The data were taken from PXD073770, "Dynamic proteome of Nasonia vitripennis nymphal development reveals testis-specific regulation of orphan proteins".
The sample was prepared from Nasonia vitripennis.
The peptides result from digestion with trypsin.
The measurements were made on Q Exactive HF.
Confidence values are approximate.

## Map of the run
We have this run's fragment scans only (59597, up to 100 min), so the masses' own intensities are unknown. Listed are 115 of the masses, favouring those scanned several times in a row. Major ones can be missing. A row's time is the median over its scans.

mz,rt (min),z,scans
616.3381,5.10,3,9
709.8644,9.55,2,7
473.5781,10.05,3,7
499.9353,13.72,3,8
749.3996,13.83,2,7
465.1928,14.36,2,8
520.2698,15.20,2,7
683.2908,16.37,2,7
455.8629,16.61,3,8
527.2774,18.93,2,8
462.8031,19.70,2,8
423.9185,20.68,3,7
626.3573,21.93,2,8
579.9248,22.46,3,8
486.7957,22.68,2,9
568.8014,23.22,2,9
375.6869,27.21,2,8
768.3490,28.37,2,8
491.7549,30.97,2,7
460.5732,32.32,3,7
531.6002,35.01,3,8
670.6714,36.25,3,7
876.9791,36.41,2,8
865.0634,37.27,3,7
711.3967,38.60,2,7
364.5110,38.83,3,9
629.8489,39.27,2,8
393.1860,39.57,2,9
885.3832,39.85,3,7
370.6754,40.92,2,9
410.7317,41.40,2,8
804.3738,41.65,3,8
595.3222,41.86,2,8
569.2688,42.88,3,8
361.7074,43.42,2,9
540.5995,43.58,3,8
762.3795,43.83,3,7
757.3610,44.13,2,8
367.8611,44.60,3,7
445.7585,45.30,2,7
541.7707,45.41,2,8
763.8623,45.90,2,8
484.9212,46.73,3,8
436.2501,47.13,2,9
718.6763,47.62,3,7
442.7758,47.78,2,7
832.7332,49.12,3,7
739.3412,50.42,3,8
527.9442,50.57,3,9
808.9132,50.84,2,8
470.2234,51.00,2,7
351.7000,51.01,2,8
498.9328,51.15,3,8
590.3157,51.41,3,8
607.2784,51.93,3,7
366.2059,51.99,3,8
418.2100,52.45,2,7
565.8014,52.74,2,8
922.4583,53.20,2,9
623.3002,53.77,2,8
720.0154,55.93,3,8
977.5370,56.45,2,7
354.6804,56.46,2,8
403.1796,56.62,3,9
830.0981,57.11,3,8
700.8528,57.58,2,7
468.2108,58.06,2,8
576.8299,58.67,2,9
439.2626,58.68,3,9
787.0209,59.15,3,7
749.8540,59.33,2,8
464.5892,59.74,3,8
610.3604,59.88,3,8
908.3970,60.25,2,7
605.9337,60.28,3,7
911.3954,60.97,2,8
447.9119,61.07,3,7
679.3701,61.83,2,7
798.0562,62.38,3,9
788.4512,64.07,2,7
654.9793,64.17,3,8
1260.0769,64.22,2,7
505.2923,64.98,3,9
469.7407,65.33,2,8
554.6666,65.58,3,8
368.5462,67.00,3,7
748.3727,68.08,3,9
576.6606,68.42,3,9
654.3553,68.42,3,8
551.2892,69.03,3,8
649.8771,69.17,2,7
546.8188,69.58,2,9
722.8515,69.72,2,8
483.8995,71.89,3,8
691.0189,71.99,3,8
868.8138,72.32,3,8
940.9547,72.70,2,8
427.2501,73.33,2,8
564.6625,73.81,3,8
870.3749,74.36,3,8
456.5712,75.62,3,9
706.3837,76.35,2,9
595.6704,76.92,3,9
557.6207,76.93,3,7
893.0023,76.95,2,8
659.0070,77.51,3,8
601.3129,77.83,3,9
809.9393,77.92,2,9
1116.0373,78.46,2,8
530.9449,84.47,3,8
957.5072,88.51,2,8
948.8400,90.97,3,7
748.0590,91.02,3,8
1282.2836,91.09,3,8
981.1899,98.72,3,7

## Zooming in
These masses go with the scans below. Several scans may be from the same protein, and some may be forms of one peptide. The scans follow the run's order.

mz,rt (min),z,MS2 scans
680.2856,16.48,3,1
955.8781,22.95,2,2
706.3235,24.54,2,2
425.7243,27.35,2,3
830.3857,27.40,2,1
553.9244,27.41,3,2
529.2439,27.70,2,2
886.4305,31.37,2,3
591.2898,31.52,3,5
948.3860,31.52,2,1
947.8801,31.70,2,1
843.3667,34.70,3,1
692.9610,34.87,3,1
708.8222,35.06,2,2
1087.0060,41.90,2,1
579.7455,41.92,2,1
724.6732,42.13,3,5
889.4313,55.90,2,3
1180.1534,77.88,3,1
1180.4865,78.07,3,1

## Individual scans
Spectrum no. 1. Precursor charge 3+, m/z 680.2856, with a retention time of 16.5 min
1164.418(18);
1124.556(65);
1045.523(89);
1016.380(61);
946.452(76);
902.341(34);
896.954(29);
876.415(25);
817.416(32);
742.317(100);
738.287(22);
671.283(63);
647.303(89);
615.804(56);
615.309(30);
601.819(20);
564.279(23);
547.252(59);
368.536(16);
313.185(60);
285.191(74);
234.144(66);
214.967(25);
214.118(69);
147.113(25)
Matched peaks:
147.113: y_1 +K
671.283: y_5
742.317: y_6 +A
902.341: y_7 +C(+57.02)
1016.380: y_8 +N
738.287: y_12 2+
564.279: b_5
876.415: b_8 +PSQ
547.252: b_5-NH3
Call: KTYGNPSQM(+15.99)NC(+57.02)ANSC(+57.02)YK (0.90)
Protein: Kazal-like domain-containing protein (A0A7M7QMC3)

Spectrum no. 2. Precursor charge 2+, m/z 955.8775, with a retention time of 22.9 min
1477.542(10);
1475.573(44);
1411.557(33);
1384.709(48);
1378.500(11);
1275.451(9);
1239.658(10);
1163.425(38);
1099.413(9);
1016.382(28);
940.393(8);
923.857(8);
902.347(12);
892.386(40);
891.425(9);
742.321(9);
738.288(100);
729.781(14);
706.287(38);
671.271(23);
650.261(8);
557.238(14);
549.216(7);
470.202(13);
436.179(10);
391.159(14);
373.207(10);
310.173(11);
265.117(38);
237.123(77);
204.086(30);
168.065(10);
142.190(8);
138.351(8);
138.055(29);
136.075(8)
Compared with scan 1, the neutral mass is about 128.09 Da lighter. Recurring here: that scan's y_5, y_6, y_7, y_8 and y_12 2+. Shifted by that mass: scan 1's b_5 to 436.179 (b_4 here).
Matched peaks:
310.173: y_2 +YK
470.202: y_3 +C(+57.02)
557.238: y_4 +S
671.271: y_5 +N
742.321: y_6 +A
902.347: y_7 +C(+57.02)
1016.382: y_8 +N
1163.425: y_9 +M(+15.99)
1378.500: y_11 +SQ
1475.573: y_12 +P
738.288: y_12 2+
265.117: b_2 +TY
436.179: b_4 +GN
706.287: y_12-CH4SO 2+
729.781: y_12-NH3 2+
237.123: a_2
136.075: immonium Y
Call: TYGNPSQM(+15.99)NC(+57.02)ANSC(+57.02)YK (0.99)
Protein: Kazal-like domain-containing protein (A0A7M7QMC3)

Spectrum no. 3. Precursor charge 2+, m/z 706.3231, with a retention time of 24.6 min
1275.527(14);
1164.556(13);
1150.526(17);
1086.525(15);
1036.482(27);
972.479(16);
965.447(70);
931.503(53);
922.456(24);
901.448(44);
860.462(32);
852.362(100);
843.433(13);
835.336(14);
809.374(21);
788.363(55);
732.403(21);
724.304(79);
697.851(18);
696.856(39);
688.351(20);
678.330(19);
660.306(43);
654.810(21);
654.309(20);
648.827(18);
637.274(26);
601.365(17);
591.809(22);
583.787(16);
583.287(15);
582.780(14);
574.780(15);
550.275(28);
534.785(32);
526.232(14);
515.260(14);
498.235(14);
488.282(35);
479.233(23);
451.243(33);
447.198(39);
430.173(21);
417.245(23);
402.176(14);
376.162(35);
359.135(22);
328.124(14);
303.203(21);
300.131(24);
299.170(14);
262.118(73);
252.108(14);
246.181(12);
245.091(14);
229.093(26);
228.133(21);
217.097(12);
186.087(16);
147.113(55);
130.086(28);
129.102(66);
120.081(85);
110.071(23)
Matched peaks:
637.274: y_5
724.304: y_6 +S
852.362: y_7 +Q
965.447: y_8 +L
1036.482: y_9 +A
1150.526: y_10 +N
262.118: b_2 +FN
376.162: b_3 +N
447.198: b_4 +A
660.306: y_6-CH4SO
788.363: y_7-CH4SO
835.336: y_7-NH3
901.448: y_8-CH4SO
972.479: y_9-CH4SO
1086.525: y_10-CH4SO
245.091: b_2-NH3
359.135: b_3-NH3
430.173: b_4-NH3
299.170: internal-NAL
300.131: internal-NNA
120.081: immonium F
Call: FNNALQSSM(+15.99)NNR (0.99)
Protein: Kazal-like domain-containing protein (A0A7M7QMC3)

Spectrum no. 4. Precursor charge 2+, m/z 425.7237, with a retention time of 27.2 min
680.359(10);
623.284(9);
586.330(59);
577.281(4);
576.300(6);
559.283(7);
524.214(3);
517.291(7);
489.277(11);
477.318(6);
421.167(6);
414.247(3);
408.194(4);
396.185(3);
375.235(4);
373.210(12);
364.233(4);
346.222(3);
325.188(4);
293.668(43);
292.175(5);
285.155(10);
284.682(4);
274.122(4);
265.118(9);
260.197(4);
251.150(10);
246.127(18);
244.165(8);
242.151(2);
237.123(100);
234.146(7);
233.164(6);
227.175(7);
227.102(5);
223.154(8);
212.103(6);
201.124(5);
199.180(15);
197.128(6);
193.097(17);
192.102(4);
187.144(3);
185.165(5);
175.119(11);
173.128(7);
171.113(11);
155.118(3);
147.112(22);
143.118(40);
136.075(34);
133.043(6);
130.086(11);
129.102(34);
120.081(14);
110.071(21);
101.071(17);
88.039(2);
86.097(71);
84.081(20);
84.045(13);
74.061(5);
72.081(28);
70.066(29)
Matched peaks:
175.119: y_1 +R
375.235: y_3 +LS
489.277: y_4 +N
586.330: y_5 +P
293.668: y_5 2+
265.118: b_2 +TY
285.155: y_5-NH3 2+
74.061: a_1
237.123: a_2
173.128: internal-LS-CO
201.124: internal-LS
212.103: internal-PN
325.188: internal-PNL
70.066: immonium P
86.097: immonium L/I
136.075: immonium Y
Call: TYPNLSR (0.95)
Protein: Kazal-like domain-containing protein (A0A7M7QMC3)

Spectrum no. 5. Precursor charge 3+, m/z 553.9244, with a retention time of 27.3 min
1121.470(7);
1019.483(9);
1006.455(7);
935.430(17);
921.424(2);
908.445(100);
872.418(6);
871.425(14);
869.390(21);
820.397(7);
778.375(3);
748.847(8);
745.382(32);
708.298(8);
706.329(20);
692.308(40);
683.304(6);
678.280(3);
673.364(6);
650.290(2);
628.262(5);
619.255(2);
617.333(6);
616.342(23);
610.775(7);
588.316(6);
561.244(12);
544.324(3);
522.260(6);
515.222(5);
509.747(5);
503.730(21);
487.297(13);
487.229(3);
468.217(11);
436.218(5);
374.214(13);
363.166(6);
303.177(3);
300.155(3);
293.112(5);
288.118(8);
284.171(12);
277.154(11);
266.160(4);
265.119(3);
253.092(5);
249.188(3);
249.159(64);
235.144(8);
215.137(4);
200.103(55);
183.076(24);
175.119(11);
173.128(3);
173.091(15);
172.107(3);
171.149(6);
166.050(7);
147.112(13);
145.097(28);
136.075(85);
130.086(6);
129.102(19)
Matched peaks:
147.112: y_1 +K
706.329: y_6
869.390: y_7 +Y
1006.455: y_8 +H
503.730: y_8 2+
1121.470: y_9 +D
561.244: y_9 2+
610.775: y_10 2+ +V
692.308: y_11 2+ +Y
748.847: y_12 2+ +I
277.154: b_2 +YI
129.102: y_1-H2O
130.086: y_1-NH3
683.304: y_11-H2O 2+
249.159: a_2
515.222: internal-YVDH
136.075: immonium Y
Call: YIYVDHYGAC(+57.02)RDK (0.99)
Protein: Kazal-like domain-containing protein (A0A7M7QMC3)
Probably co-isolated: AQYEEIAQR, charge 2, m/z 554.28; its peaks: y_1 175.119, b_2 200.103, y_2 303.177, b_3 363.166, y_3 374.214, y_4 487.297, y_5 616.342, y_6 745.382, y_7 908.445

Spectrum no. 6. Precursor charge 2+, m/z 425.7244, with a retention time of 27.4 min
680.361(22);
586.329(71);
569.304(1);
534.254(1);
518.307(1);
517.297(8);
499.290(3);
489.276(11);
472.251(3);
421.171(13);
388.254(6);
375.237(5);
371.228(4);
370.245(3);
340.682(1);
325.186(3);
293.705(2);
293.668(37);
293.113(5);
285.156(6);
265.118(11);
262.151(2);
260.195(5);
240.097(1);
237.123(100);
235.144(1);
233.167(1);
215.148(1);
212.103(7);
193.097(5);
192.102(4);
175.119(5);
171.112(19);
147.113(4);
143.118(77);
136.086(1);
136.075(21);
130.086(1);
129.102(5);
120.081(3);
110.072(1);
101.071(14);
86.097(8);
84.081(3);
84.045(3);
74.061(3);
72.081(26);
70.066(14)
The same precursor as scan 4 and at about the same time. Shared peaks include that scan's b_2, y_1, y_3, y_4, y_5 and y_5 2+.
Matched peaks:
175.119: y_1 +R
262.151: y_2 +S
375.237: y_3 +L
489.276: y_4 +N
586.329: y_5 +P
293.668: y_5 2+
265.118: b_2 +TY
472.251: y_4-NH3
569.304: y_5-NH3
285.156: y_5-NH3 2+
74.061: a_1
237.123: a_2
212.103: internal-PN
325.186: internal-PNL
70.066: immonium P
86.097: immonium L/I
136.075: immonium Y
Call: TYPNLSR (0.99)
Protein: Kazal-like domain-containing protein (A0A7M7QMC3)

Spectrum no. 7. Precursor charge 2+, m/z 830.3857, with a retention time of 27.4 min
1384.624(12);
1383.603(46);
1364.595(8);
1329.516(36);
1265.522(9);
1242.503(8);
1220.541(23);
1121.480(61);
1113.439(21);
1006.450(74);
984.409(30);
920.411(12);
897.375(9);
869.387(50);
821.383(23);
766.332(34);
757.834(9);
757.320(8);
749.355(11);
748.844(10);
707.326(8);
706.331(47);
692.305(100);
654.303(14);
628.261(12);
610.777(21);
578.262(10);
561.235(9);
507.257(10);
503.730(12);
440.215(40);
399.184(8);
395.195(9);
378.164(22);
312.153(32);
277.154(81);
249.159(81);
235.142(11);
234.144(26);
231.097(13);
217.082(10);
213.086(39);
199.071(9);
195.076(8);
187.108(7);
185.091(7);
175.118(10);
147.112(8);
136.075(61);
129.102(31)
Same neutral mass as scan 5, at another charge and at about the same time. Recurring here: that scan's y_7, y_8, y_8 2+, y_9, y_9 2+, y_10 2+, y_11 2+ and y_12 2+.
Matched peaks:
147.112: y_1 +K
578.262: y_4 +C(+57.02)RD
706.331: y_6 +GA
869.387: y_7 +Y
1006.450: y_8 +H
503.730: y_8 2+
1121.480: y_9 +D
561.235: y_9 2+
1220.541: y_10 +V
610.777: y_10 2+
1383.603: y_11 +Y
692.305: y_11 2+
748.844: y_12 2+ +I
277.154: b_2 +YI
440.215: b_3 +Y
654.303: b_5 +VD
1242.503: b_10
757.320: b_12 2+ +RD
129.102: y_1-H2O
249.159: a_2
821.383: parent-H2O 2+
378.164: internal-YVD
136.075: immonium Y
Call: YIYVDHYGAC(+57.02)RDK (0.99)
Protein: Kazal-like domain-containing protein (A0A7M7QMC3)
Probably co-isolated: ETVSEESDQM(+15.99)C(+57.02)LSK, charge 2, m/z 829.85; its peaks: b_2 231.097, y_2 234.144, y_4 507.257, y_7 897.375, y_8 984.409, y_11 1329.516

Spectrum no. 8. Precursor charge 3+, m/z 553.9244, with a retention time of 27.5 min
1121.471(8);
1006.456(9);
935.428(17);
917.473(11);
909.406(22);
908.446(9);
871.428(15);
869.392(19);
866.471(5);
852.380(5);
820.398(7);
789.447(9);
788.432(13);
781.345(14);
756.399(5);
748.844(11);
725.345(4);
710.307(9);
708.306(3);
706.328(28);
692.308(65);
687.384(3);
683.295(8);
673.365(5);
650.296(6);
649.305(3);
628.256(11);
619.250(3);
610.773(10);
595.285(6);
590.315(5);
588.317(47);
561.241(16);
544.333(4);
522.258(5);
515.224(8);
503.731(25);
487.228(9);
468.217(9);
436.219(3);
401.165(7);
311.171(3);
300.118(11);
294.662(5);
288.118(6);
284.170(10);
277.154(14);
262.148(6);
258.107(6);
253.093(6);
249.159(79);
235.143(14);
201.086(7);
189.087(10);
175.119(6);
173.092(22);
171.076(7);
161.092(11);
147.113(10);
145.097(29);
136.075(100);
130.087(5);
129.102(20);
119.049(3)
The same precursor as scan 5 and at about the same time. Recurring here: that scan's y_7, y_8, y_8 2+, y_9, y_9 2+, y_10 2+, y_11 2+ and y_12 2+.
Matched peaks:
147.113: y_1 +K
649.305: y_5
706.328: y_6 +G
869.392: y_7 +Y
1006.456: y_8 +H
503.731: y_8 2+
1121.471: y_9 +D
561.241: y_9 2+
610.773: y_10 2+ +V
692.308: y_11 2+ +Y
748.844: y_12 2+ +I
277.154: b_2 +YI
129.102: y_1-H2O
130.087: y_1-NH3
852.380: y_7-NH3
683.295: y_11-H2O 2+
249.159: a_2
253.093: internal-DH
515.224: internal-YVDH
136.075: immonium Y
Call: YIYVDHYGAC(+57.02)RDK (0.99)
Protein: Kazal-like domain-containing protein (A0A7M7QMC3)
Probably co-isolated: TADM(+15.99)EFLHK, charge 2, m/z 554.26; its peaks: b_2 173.092, y_2 284.170, b_3 288.118, y_5 673.365, y_6 820.398, y_7 935.428

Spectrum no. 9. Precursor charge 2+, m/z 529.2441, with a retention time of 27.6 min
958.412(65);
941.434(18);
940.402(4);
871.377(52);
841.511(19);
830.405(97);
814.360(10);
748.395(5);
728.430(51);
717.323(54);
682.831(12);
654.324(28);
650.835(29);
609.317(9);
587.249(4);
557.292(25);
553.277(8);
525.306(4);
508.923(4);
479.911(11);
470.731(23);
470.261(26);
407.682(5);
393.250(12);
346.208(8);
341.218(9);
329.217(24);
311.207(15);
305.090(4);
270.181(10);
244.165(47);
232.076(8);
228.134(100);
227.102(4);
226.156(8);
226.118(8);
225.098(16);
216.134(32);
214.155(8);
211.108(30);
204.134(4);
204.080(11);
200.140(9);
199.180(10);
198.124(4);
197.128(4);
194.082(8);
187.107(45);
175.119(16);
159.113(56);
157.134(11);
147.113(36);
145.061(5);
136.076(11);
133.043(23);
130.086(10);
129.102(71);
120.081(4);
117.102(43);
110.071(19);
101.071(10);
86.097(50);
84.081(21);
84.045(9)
Matched peaks:
147.113: y_1 +K
393.250: y_3 +FV
553.277: y_4 +C(+57.02)
654.324: y_5 +T
814.360: y_6 +C(+57.02)
407.682: y_6 2+
871.377: y_7 +G
958.412: y_8 +S
187.107: b_2 +VS
129.102: y_1-H2O
130.086: y_1-NH3
940.402: y_8-H2O
226.118: b_3-H2O
159.113: a_2
216.134: a_3
305.090: internal-SGC(+57.02)
84.081: immonium K-NH3
120.081: immonium F
133.043: immonium C(cam)
Call: VSGC(+57.02)TC(+57.02)FVK (0.99)
Protein: Kazal-like domain-containing protein (A0A7M7QMC3)
Probably co-isolated: VQIC(+57.02)SPEPK, charge 2, m/z 529.27; its peaks: b_2 228.134, y_2 244.165, b_3 341.218, y_4 470.261, y_5 557.292, y_6 717.323, y_7 830.405

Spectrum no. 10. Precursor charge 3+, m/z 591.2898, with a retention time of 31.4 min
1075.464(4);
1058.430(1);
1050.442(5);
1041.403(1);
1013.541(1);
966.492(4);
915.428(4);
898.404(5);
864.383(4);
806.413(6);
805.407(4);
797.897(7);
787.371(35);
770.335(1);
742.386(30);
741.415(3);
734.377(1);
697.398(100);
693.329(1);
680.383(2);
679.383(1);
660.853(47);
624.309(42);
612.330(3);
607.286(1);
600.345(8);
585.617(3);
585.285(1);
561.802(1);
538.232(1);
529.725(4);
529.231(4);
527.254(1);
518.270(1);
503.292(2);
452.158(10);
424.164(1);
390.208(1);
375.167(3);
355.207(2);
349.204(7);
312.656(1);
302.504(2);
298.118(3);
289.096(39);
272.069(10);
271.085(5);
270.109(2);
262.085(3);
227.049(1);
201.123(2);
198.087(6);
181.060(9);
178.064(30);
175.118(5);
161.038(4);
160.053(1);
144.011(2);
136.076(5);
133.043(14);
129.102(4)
Matched peaks:
175.118: y_1 +R
390.208: y_3 +SQ
503.292: y_4 +L
600.345: y_5 +P
697.398: y_6 +P
349.204: y_6 2+
966.492: y_9 +PGD
561.802: y_10 2+ +R
612.330: y_11 2+ +T
660.853: y_12 2+ +P
742.386: y_13 2+ +Y
806.413: y_14 2+ +Q
289.096: b_2 +C(+57.02)Q
452.158: b_3 +Y
1075.464: b_9
538.232: b_9 2+
679.383: y_6-H2O
797.897: y_14-NH3 2+
271.085: b_2-H2O
272.069: b_2-NH3
1058.430: b_9-NH3
529.231: b_9-H2O 2+
529.725: b_9-NH3 2+
133.043: a_1
424.164: a_3
585.285: parent-H2O 3+
585.617: parent-NH3 3+
201.123: internal-LS
270.109: internal-PGD
355.207: internal-PTR
518.270: internal-YPTR
624.309: internal-PTRPGD
136.076: immonium Y
Call: C(+57.02)QYPTRPGDPPLSQR (0.99)
Protein: Kazal-like domain-containing protein (A0A7M7QMC3)

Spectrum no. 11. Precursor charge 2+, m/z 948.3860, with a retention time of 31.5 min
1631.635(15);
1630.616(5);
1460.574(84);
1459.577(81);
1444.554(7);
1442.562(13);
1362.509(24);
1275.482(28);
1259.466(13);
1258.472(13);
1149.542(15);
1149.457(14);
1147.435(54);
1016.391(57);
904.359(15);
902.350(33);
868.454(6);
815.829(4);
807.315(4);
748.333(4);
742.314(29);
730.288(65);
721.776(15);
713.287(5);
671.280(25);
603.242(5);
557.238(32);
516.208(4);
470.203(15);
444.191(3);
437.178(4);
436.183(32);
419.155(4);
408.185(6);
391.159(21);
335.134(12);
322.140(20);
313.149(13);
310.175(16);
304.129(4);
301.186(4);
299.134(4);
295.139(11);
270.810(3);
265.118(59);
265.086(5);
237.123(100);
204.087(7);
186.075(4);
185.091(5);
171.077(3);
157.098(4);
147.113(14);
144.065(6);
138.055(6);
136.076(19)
Matched peaks:
147.113: y_1 +K
310.175: y_2 +Y
470.203: y_3 +C(+57.02)
557.238: y_4 +S
671.280: y_5 +N
742.314: y_6 +A
902.350: y_7 +C(+57.02)
1016.391: y_8 +N
1147.435: y_9 +M
1275.482: y_10 +Q
1362.509: y_11 +S
1459.577: y_12 +P
730.288: y_12 2+
1630.616: y_14 +GN
815.829: y_14 2+
265.118: b_2 +TY
322.140: b_3 +G
436.183: b_4 +N
748.333: b_7 +PSQ
1258.472: y_10-NH3
1442.562: y_12-NH3
721.776: y_12-NH3 2+
807.315: y_14-NH3 2+
304.129: b_3-H2O
419.155: b_4-NH3
516.208: b_5-NH3
603.242: b_6-NH3
237.123: a_2
408.185: a_4
157.098: internal-PS-CO
185.091: internal-PS
295.139: internal-PSQ-H2O
299.134: internal-NPS
313.149: internal-PSQ
335.134: internal-YGN
444.191: internal-PSQM
136.076: immonium Y
1259.466: y_10-NH3 isotope
1460.574: y_12 isotope
Call: TYGNPSQMNC(+57.02)ANSC(+57.02)YK at M+1 (0.99)
Protein: Kazal-like domain-containing protein (A0A7M7QMC3)

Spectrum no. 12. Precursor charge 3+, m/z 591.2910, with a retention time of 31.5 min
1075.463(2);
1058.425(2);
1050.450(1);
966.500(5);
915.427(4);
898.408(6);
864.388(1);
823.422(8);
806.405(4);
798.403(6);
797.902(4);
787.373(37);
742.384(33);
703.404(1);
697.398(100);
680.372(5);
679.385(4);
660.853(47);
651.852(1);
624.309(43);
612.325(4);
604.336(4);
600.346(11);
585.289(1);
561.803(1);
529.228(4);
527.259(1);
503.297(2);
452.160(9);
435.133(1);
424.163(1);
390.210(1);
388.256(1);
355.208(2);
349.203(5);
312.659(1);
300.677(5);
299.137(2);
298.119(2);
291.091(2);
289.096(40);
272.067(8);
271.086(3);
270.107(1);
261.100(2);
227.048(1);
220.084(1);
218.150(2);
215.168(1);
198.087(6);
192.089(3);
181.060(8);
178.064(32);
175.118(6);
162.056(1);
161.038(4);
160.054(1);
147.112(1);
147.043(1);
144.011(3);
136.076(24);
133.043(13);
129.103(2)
The same precursor as scan 10 and at about the same time. Shared peaks include that scan's y_5, y_6, y_6 2+, y_9, y_10 2+, y_11 2+, y_12 2+ and y_13 2+.
Matched peaks:
175.118: y_1 +R
390.210: y_3 +SQ
503.297: y_4 +L
600.346: y_5 +P
300.677: y_5 2+
697.398: y_6 +P
349.203: y_6 2+
966.500: y_9 +PGD
561.803: y_10 2+ +R
612.325: y_11 2+ +T
660.853: y_12 2+ +P
742.384: y_13 2+ +Y
289.096: b_2 +C(+57.02)Q
452.160: b_3 +Y
1075.463: b_9
679.385: y_6-H2O
680.372: y_6-NH3
651.852: y_12-H2O 2+
797.902: y_14-NH3 2+
271.086: b_2-H2O
272.067: b_2-NH3
435.133: b_3-NH3
1058.425: b_9-NH3
529.228: b_9-H2O 2+
133.043: a_1
261.100: a_2
424.163: a_3
585.289: parent-H2O 3+
270.107: internal-PGD
355.208: internal-PTR
624.309: internal-PTRPGD
136.076: immonium Y
798.403: y_14-NH3 2+ isotope
Call: C(+57.02)QYPTRPGDPPLSQR (0.99)
Protein: Kazal-like domain-containing protein (A0A7M7QMC3)

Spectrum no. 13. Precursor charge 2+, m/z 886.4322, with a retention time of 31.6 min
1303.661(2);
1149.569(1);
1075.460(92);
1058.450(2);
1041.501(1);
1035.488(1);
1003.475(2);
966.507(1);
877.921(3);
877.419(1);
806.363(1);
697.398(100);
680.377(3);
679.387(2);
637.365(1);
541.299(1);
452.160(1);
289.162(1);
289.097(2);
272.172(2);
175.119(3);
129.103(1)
Same neutral mass as scan 12, in a different charge state and at about the same time. Shared peaks include that scan's b_2, b_3, b_9, y_1, y_6 and y_9.
Matched peaks:
175.119: y_1 +R
697.398: y_6
966.507: y_9 +PGD
289.097: b_2 +C(+57.02)Q
452.160: b_3 +Y
806.363: b_6 +PTR
1075.460: b_9 +PGD
679.387: y_6-H2O
680.377: y_6-NH3
877.419: parent-H2O 2+
877.921: parent-NH3 2+
Call: C(+57.02)QYPTRPGDPPLSQR (0.90)
Protein: Kazal-like domain-containing protein (A0A7M7QMC3)

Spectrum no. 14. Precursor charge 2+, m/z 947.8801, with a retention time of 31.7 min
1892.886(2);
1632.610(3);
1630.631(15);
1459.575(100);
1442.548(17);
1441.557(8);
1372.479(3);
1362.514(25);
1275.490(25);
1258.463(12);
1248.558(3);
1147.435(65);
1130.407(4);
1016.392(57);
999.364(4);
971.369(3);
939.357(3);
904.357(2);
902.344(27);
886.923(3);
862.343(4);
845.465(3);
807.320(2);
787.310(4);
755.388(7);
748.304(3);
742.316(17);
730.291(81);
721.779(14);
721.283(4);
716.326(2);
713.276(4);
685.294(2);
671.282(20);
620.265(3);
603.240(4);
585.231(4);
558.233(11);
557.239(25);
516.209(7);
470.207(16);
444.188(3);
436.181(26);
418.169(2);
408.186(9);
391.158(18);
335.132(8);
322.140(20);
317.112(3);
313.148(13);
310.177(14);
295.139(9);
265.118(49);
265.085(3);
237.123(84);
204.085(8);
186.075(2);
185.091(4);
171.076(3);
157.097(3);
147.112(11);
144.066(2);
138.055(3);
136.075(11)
Against scan 2, the neutral mass is about 15.99 Da lighter. Recurring here: scan 2's b_4, y_2, y_3, y_4, y_5, y_6, y_7 and y_8. Shifted by that mass, divided by the ion's charge: that scan's y_9 to 1147.435, y_11 to 1362.514, y_12 to 1459.575, y_12 2+ to 730.291.
Matched peaks:
147.112: y_1 +K
310.177: y_2 +Y
470.207: y_3 +C(+57.02)
557.239: y_4 +S
671.282: y_5 +N
742.316: y_6 +A
902.344: y_7 +C(+57.02)
1016.392: y_8 +N
1147.435: y_9 +M
1275.490: y_10 +Q
1362.514: y_11 +S
1459.575: y_12 +P
730.291: y_12 2+
787.310: y_13 2+ +N
1630.631: y_14 +G
265.118: b_2 +TY
322.140: b_3 +G
436.181: b_4 +N
620.265: b_6 +PS
999.364: y_8-NH3
1130.407: y_9-NH3
1258.463: y_10-NH3
1441.557: y_12-H2O
1442.548: y_12-NH3
721.283: y_12-H2O 2+
721.779: y_12-NH3 2+
807.320: y_14-NH3 2+
418.169: b_4-H2O
516.209: b_5-NH3
603.240: b_6-NH3
862.343: b_8-NH3
237.123: a_2
408.186: a_4
939.357: parent-NH3 2+
157.097: internal-PS-CO
185.091: internal-PS
295.139: internal-PSQ-H2O
313.148: internal-PSQ
335.132: internal-YGN
444.188: internal-PSQM
558.233: internal-PSQMN
136.075: immonium Y
Call: TYGNPSQMNC(+57.02)ANSC(+57.02)YK (0.99)
Protein: Kazal-like domain-containing protein (A0A7M7QMC3)

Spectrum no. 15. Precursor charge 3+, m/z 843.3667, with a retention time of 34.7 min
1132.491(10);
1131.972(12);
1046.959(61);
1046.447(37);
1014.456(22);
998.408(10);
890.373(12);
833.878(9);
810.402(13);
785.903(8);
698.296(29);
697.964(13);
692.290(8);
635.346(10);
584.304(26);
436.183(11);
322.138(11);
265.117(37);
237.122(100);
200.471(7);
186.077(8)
Matched peaks:
635.346: y_5
890.373: y_14 2+
1046.447: y_17 2+ +PSQ
1131.972: y_19 2+ +GN
265.117: b_2 +TY
322.138: b_3 +G
436.183: b_4 +N
237.122: a_2
Call: TYGNPSQM(+15.99)NC(+57.02)ANSC(+57.02)YKQNVFK at M+1 (0.90)
Protein: Kazal-like domain-containing protein (A0A7M7QMC3)

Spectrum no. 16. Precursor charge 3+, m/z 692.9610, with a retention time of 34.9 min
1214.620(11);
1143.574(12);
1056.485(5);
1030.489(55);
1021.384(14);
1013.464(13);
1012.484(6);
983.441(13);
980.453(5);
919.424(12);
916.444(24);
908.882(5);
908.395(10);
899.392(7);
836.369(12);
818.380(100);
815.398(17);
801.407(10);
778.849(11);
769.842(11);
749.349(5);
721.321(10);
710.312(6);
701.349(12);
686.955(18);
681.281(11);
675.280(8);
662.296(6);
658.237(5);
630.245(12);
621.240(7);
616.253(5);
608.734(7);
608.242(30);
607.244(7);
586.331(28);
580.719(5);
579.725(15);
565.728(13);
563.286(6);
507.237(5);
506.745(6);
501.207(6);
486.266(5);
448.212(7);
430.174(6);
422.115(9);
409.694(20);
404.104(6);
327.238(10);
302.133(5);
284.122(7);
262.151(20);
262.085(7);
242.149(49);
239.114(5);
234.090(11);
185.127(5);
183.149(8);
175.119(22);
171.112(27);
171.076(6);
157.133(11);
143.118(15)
Matched peaks:
175.119: y_1 +R
448.212: y_4 +ASD
608.242: y_5 +C(+57.02)
721.321: y_6 +L
818.380: y_7 +P
409.694: y_7 2+
919.424: y_8 +T
1056.485: y_9 +H
710.312: y_12 2+ +TFD
778.849: y_13 2+ +H
908.395: y_15 2+ +C(+57.02)V
262.085: b_2 +C(+57.02)T
422.115: b_3 +C(+57.02)
658.237: b_5 +VH
1021.384: b_8 +TFD
579.725: b_9 2+ +H
630.245: b_10 2+ +T
769.842: y_13-H2O 2+
899.392: y_15-H2O 2+
404.104: b_3-H2O
621.240: b_10-H2O 2+
234.090: a_2
686.955: parent-H2O 3+
239.114: internal-HT
501.207: internal-HTFD
Call: C(+57.02)TC(+57.02)VHTFDHTPLC(+57.02)ASDR (0.99)
Protein: Kazal-like domain-containing protein (A0A7M7QMC3)
Probably co-isolated: AVAINTNDGPAVSR, charge 2, m/z 692.86; its peaks: b_2 171.112, b_3 242.149, y_2 262.151, y_6 586.331, y_8 815.398, y_9 916.444, y_10 1030.489, y_11 1143.574

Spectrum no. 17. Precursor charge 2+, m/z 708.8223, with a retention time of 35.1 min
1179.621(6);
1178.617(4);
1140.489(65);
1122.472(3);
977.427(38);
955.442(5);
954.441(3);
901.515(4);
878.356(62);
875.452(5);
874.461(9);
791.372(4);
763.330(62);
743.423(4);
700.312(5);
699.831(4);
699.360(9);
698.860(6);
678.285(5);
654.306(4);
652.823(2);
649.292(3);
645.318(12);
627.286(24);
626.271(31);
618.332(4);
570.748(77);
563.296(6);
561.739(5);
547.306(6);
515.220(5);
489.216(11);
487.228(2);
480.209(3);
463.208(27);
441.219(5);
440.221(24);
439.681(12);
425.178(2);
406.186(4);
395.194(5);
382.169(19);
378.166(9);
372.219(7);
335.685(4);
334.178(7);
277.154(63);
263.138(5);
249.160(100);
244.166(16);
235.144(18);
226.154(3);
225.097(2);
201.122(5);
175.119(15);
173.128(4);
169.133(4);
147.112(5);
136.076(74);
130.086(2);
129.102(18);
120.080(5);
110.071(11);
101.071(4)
Relative to scan 5, this peptide measures about 243.12 Da lighter. Recurring here: that scan's b_2. Shifted by that mass, divided by the ion's charge: that scan's y_6 to 463.208 (y_4 here), y_7 to 626.271 (y_5 here), y_8 to 763.330 (y_6 here), y_8 2+ to 382.169 (y_6 2+ here), y_9 to 878.356 (y_7 here).
Matched peaks:
175.119: y_1 +R
406.186: y_3 +AC(+57.02)
463.208: y_4 +G
626.271: y_5 +Y
763.330: y_6 +H
382.169: y_6 2+
878.356: y_7 +D
439.681: y_7 2+
977.427: y_8 +V
489.216: y_8 2+
1140.489: y_9 +Y
570.748: y_9 2+
627.286: y_10 2+ +I
277.154: b_2 +YI
440.221: b_3 +Y
654.306: b_5 +VD
791.372: b_6 +H
954.441: b_7 +Y
480.209: y_8-H2O 2+
1122.472: y_9-H2O
561.739: y_9-H2O 2+
249.160: a_2
700.312: parent-NH3 2+
235.144: internal-YV-CO
263.138: internal-YV
378.166: internal-YVD
515.220: internal-YVDH
110.071: immonium H
136.076: immonium Y
Call: YIYVDHYGAC(+57.02)R (0.99)
Protein: Kazal-like domain-containing protein (A0A7M7QMC3)

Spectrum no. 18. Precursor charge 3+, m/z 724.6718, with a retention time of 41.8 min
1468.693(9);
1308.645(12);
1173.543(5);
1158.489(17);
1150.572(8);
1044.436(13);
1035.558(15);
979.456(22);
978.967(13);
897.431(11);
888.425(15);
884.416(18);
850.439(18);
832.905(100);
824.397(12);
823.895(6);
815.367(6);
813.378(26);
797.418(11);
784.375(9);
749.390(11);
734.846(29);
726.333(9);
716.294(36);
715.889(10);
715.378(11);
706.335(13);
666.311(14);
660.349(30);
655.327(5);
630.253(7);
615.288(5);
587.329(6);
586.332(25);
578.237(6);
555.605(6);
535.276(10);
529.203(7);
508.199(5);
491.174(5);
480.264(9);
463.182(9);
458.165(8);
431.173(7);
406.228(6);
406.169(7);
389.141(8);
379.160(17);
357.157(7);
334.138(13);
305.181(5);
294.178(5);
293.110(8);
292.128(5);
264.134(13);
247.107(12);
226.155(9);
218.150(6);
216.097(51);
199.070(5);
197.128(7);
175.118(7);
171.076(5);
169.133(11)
Matched peaks:
175.118: y_1 +R
586.332: y_5
749.390: y_6 +Y
850.439: y_7 +T
1035.558: y_9 +GK
1150.572: y_10 +D
1308.645: y_12 +GT
1468.693: y_13 +C(+57.02)
734.846: y_13 2+
784.375: y_14 2+ +V
832.905: y_15 2+ +P
897.431: y_16 2+ +E
978.967: y_17 2+ +Y
216.097: b_2 +TN
379.160: b_3 +Y
508.199: b_4 +E
726.333: y_13-NH3 2+
823.895: y_15-H2O 2+
824.397: y_15-NH3 2+
888.425: y_16-H2O 2+
199.070: b_2-NH3
491.174: b_4-NH3
169.133: internal-PV-CO
197.128: internal-PV
293.110: internal-YE
357.157: internal-PVC(+57.02)
630.253: internal-PVC(+57.02)GTD
Call: TNYEPVC(+57.02)GTDGKTYPNLSR (0.99)
Protein: Kazal-like domain-containing protein (A0A7M7QMC3)

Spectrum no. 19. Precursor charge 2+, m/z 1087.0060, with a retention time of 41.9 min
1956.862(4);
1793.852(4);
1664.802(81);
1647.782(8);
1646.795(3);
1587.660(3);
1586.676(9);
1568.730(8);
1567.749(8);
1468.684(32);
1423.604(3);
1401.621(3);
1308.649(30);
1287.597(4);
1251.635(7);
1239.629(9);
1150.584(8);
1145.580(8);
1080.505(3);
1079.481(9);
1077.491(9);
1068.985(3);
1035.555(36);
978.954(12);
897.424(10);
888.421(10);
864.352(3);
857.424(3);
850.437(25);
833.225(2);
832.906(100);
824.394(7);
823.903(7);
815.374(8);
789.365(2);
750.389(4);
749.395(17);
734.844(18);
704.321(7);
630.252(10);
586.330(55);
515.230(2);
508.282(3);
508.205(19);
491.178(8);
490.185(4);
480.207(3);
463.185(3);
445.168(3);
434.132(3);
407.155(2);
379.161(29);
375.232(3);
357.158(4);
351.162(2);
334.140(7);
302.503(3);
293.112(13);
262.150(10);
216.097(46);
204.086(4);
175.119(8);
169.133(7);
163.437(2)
Matched peaks:
175.119: y_1 +R
262.150: y_2 +S
375.232: y_3 +L
586.330: y_5 +PN
749.395: y_6 +Y
850.437: y_7 +T
1035.555: y_9 +GK
1150.584: y_10 +D
1251.635: y_11 +T
1308.649: y_12 +G
1468.684: y_13 +C(+57.02)
734.844: y_13 2+
1567.749: y_14 +V
1664.802: y_15 +P
832.906: y_15 2+
1793.852: y_16 +E
897.424: y_16 2+
978.954: y_17 2+ +Y
216.097: b_2 +TN
379.161: b_3 +Y
508.205: b_4 +E
704.321: b_6 +PV
864.352: b_7 +C(+57.02)
1423.604: b_13
1586.676: b_14 +Y
1646.795: y_15-H2O
1647.782: y_15-NH3
823.903: y_15-H2O 2+
824.394: y_15-NH3 2+
888.421: y_16-H2O 2+
491.178: b_4-NH3
351.162: a_3
480.207: a_4
1077.491: parent-H2O 2+
293.112: internal-YE
357.158: internal-PVC(+57.02)
407.155: internal-NYE
434.132: internal-C(+57.02)GTD
515.230: internal-PVC(+57.02)GT
630.252: internal-PVC(+57.02)GTD
Call: TNYEPVC(+57.02)GTDGKTYPNLSR at M+1 (0.99)
Protein: Kazal-like domain-containing protein (A0A7M7QMC3)

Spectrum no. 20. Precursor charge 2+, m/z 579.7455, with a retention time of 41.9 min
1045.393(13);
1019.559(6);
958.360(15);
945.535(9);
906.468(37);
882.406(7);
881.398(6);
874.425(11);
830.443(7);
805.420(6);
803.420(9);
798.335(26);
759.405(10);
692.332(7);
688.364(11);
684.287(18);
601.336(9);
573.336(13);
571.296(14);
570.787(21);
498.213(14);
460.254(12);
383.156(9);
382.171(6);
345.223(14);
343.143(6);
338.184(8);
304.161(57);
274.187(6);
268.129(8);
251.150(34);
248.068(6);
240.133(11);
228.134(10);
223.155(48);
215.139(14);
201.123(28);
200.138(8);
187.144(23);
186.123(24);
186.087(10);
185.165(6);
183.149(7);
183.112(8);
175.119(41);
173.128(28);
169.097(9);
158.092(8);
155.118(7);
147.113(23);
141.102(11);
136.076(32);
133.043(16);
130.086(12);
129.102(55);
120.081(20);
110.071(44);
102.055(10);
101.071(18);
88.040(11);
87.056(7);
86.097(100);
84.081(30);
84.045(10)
Matched peaks:
175.119: y_1 +R
338.184: y_2 +Y
498.213: y_3 +C(+57.02)
684.287: y_4 +W
798.335: y_5 +N
958.360: y_6 +C(+57.02)
1045.393: y_7 +S
201.123: b_2 +LS
158.092: y_1-NH3
183.112: b_2-H2O
343.143: b_3-H2O
173.128: a_2
86.097: immonium L/I
87.056: immonium N
133.043: immonium C(cam)
136.076: immonium Y
Call: LSC(+57.02)NWC(+57.02)YR (0.99)
Protein: Kazal-like domain-containing protein (A0A7M7QMC3)

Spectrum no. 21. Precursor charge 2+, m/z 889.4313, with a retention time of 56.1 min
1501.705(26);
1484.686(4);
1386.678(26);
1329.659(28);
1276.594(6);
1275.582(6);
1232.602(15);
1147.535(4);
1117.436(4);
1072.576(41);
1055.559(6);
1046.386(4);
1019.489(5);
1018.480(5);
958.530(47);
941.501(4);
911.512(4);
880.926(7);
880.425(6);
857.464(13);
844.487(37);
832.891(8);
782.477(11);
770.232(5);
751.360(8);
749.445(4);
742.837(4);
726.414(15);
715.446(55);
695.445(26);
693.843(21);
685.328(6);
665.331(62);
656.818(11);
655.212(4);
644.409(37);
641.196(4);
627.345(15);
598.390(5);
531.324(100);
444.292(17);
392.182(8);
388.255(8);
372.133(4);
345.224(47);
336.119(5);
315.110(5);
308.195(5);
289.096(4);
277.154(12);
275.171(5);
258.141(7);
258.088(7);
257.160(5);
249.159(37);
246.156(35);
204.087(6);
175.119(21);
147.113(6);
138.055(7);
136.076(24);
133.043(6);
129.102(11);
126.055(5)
Matched peaks:
175.119: y_1 +R
246.156: y_2 +A
345.224: y_3 +V
444.292: y_4 +V
531.324: y_5 +S
644.409: y_6 +I
715.446: y_7 +A
844.487: y_8 +E
958.530: y_9 +N
1072.576: y_10 +N
1232.602: y_11 +C(+57.02)
1329.659: y_12 +P
665.331: y_12 2+
1386.678: y_13 +G
693.843: y_13 2+
1501.705: y_14 +D
751.360: y_14 2+
832.891: y_15 2+ +Y
277.154: b_2 +LY
392.182: b_3 +D
941.501: y_9-NH3
656.818: y_12-NH3 2+
685.328: y_13-NH3 2+
1484.686: y_14-NH3
742.837: y_14-NH3 2+
1046.386: b_9-NH3
249.159: a_2
880.425: parent-H2O 2+
315.110: internal-GPC(+57.02)
336.119: internal-YDG
372.133: internal-PC(+57.02)N
133.043: immonium C(cam)
136.076: immonium Y
880.926: parent-H2O 2+ isotope
Call: LYDGPC(+57.02)NNEAISVVAR (0.99)
Protein: Kazal-like domain-containing protein (A0A7M7QMC3)

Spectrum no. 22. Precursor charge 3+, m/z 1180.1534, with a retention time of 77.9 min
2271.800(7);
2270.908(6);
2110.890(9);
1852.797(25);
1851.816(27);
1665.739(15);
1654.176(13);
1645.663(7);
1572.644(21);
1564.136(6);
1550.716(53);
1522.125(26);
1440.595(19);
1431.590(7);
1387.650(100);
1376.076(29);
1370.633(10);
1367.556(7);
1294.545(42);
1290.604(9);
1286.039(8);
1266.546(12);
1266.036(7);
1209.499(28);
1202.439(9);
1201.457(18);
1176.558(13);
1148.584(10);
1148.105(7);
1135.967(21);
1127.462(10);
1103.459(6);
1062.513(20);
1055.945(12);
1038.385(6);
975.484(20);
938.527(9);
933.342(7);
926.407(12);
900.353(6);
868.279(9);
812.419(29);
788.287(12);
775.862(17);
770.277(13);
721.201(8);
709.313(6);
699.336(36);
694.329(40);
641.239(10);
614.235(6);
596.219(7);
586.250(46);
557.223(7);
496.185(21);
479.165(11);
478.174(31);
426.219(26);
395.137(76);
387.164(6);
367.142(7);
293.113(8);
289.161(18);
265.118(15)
Matched peaks:
289.161: y_2 +NR
426.219: y_3 +H
586.250: y_4 +C(+57.02)
699.336: y_5 +L
812.419: y_6 +L
975.484: y_7 +Y
1062.513: y_8 +S
1176.558: y_9 +N
1290.604: y_10 +N
1387.650: y_11 +P
694.329: y_11 2+
1550.716: y_12 +Y
775.862: y_12 2+
1665.739: y_13 +D
1851.816: y_15 +GE
926.407: y_15 2+
2110.890: y_18 +GSD
1055.945: y_18 2+
2270.908: y_19 +C(+57.02)
1135.967: y_19 2+
1209.499: y_20 2+ +F
1266.036: y_21 2+ +L
1294.545: y_22 2+ +G
1376.076: y_23 2+ +Y
1440.595: y_24 2+ +E
1522.125: y_25 2+ +Y
1654.176: y_27 2+ +YT
395.137: b_3 +C(+57.02)AY
496.185: b_4 +T
788.287: b_6 +YE
1370.633: y_11-NH3
1127.462: y_19-NH3 2+
1286.039: y_22-NH3 2+
1367.556: y_23-NH3 2+
1431.590: y_24-H2O 2+
1564.136: y_26-NH3 2+
1645.663: y_27-NH3 2+
478.174: b_4-H2O
641.239: b_5-H2O
770.277: b_6-H2O
933.342: b_7-H2O
1103.459: b_9-H2O
367.142: a_3
265.118: internal-YT
293.113: internal-YE
557.223: internal-YTYE
1266.546: y_21 2+ isotope
Call: C(+57.02)AYTYEYGLFC(+57.02)GSDGEDYPNNSYLLC(+57.02)HNR (0.99)
Protein: Kazal-like domain-containing protein (A0A7M7QMC3)

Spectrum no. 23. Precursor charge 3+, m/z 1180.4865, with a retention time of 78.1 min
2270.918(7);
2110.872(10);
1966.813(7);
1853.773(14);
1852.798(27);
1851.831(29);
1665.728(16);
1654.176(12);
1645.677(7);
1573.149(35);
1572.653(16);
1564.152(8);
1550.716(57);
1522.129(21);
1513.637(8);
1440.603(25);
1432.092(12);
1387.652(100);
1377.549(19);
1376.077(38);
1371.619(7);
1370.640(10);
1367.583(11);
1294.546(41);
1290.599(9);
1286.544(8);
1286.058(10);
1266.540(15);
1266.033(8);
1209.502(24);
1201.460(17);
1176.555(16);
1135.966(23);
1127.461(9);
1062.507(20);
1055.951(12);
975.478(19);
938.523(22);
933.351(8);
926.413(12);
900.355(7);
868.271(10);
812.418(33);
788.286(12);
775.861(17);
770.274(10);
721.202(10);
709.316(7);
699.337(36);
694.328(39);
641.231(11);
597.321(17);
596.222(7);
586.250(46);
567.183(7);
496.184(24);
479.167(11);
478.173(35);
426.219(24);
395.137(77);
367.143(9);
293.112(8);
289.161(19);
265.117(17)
Matched peaks:
289.161: y_2 +NR
426.219: y_3 +H
586.250: y_4 +C(+57.02)
699.337: y_5 +L
812.418: y_6 +L
975.478: y_7 +Y
1062.507: y_8 +S
1176.555: y_9 +N
1290.599: y_10 +N
1387.652: y_11 +P
694.328: y_11 2+
1550.716: y_12 +Y
775.861: y_12 2+
1665.728: y_13 +D
926.413: y_15 2+ +GE
1966.813: y_16 +D
2110.872: y_18 +GS
1055.951: y_18 2+
2270.918: y_19 +C(+57.02)
1135.966: y_19 2+
1209.502: y_20 2+ +F
1266.033: y_21 2+ +L
1294.546: y_22 2+ +G
1376.077: y_23 2+ +Y
1440.603: y_24 2+ +E
1522.129: y_25 2+ +Y
1572.653: y_26 2+ +T
1654.176: y_27 2+ +Y
395.137: b_3 +C(+57.02)AY
496.184: b_4 +T
788.286: b_6 +YE
1370.640: y_11-NH3
1432.092: y_24-NH3 2+
1564.152: y_26-NH3 2+
1645.677: y_27-NH3 2+
478.173: b_4-H2O
641.231: b_5-H2O
770.274: b_6-H2O
933.351: b_7-H2O
367.143: a_3
265.117: internal-YT
293.112: internal-YE
1266.540: y_21 2+ isotope
1573.149: y_26 2+ isotope
Call: C(+57.02)AYTYEYGLFC(+57.02)GSDGEDYPNNSYLLC(+57.02)HNR at M+1 (0.99)
Protein: Kazal-like domain-containing protein (A0A7M7QMC3)

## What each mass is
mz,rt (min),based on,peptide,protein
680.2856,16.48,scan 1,KTYGNPSQM(+15.99)NC(+57.02)ANSC(+57.02)YK,Kazal-like domain-containing protein (A0A7M7QMC3)
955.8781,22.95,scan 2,TYGNPSQM(+15.99)NC(+57.02)ANSC(+57.02)YK,Kazal-like domain-containing protein (A0A7M7QMC3)
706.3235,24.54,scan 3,FNNALQSSM(+15.99)NNR,Kazal-like domain-containing protein (A0A7M7QMC3)
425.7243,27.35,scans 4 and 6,TYPNLSR,Kazal-like domain-containing protein (A0A7M7QMC3)
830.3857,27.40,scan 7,YIYVDHYGAC(+57.02)RDK,Kazal-like domain-containing protein (A0A7M7QMC3)
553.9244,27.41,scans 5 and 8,YIYVDHYGAC(+57.02)RDK,Kazal-like domain-containing protein (A0A7M7QMC3)
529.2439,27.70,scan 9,VSGC(+57.02)TC(+57.02)FVK,Kazal-like domain-containing protein (A0A7M7QMC3)
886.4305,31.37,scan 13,C(+57.02)QYPTRPGDPPLSQR,Kazal-like domain-containing protein (A0A7M7QMC3)
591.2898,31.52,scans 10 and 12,C(+57.02)QYPTRPGDPPLSQR,Kazal-like domain-containing protein (A0A7M7QMC3)
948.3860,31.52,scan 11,TYGNPSQMNC(+57.02)ANSC(+57.02)YK at M+1,Kazal-like domain-containing protein (A0A7M7QMC3)
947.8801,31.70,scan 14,TYGNPSQMNC(+57.02)ANSC(+57.02)YK,Kazal-like domain-containing protein (A0A7M7QMC3)
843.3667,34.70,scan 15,TYGNPSQM(+15.99)NC(+57.02)ANSC(+57.02)YKQNVFK at M+1,Kazal-like domain-containing protein (A0A7M7QMC3)
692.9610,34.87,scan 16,C(+57.02)TC(+57.02)VHTFDHTPLC(+57.02)ASDR,Kazal-like domain-containing protein (A0A7M7QMC3)
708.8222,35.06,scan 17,YIYVDHYGAC(+57.02)R,Kazal-like domain-containing protein (A0A7M7QMC3)
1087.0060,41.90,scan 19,TNYEPVC(+57.02)GTDGKTYPNLSR at M+1,Kazal-like domain-containing protein (A0A7M7QMC3)
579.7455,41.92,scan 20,LSC(+57.02)NWC(+57.02)YR,Kazal-like domain-containing protein (A0A7M7QMC3)
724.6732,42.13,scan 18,TNYEPVC(+57.02)GTDGKTYPNLSR,Kazal-like domain-containing protein (A0A7M7QMC3)
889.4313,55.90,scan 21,LYDGPC(+57.02)NNEAISVVAR,Kazal-like domain-containing protein (A0A7M7QMC3)
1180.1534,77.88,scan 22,C(+57.02)AYTYEYGLFC(+57.02)GSDGEDYPNNSYLLC(+57.02)HNR,Kazal-like domain-containing protein (A0A7M7QMC3)
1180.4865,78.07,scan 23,C(+57.02)AYTYEYGLFC(+57.02)GSDGEDYPNNSYLLC(+57.02)HNR at M+1,Kazal-like domain-containing protein (A0A7M7QMC3)

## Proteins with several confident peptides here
- Scans 1, 2, 3, 4, 5, 6, 7, 8, 9, 10, 11, 12, 13, 14, 15, 16, 17, 18, 19, 20, 21, 22 and 23: 14 peptides of Kazal-like domain-containing protein (A0A7M7QMC3). These scans cover residues 867-921, 928-975, 977-989, 1130-1158 and 1172-1186 of its 1241 residues.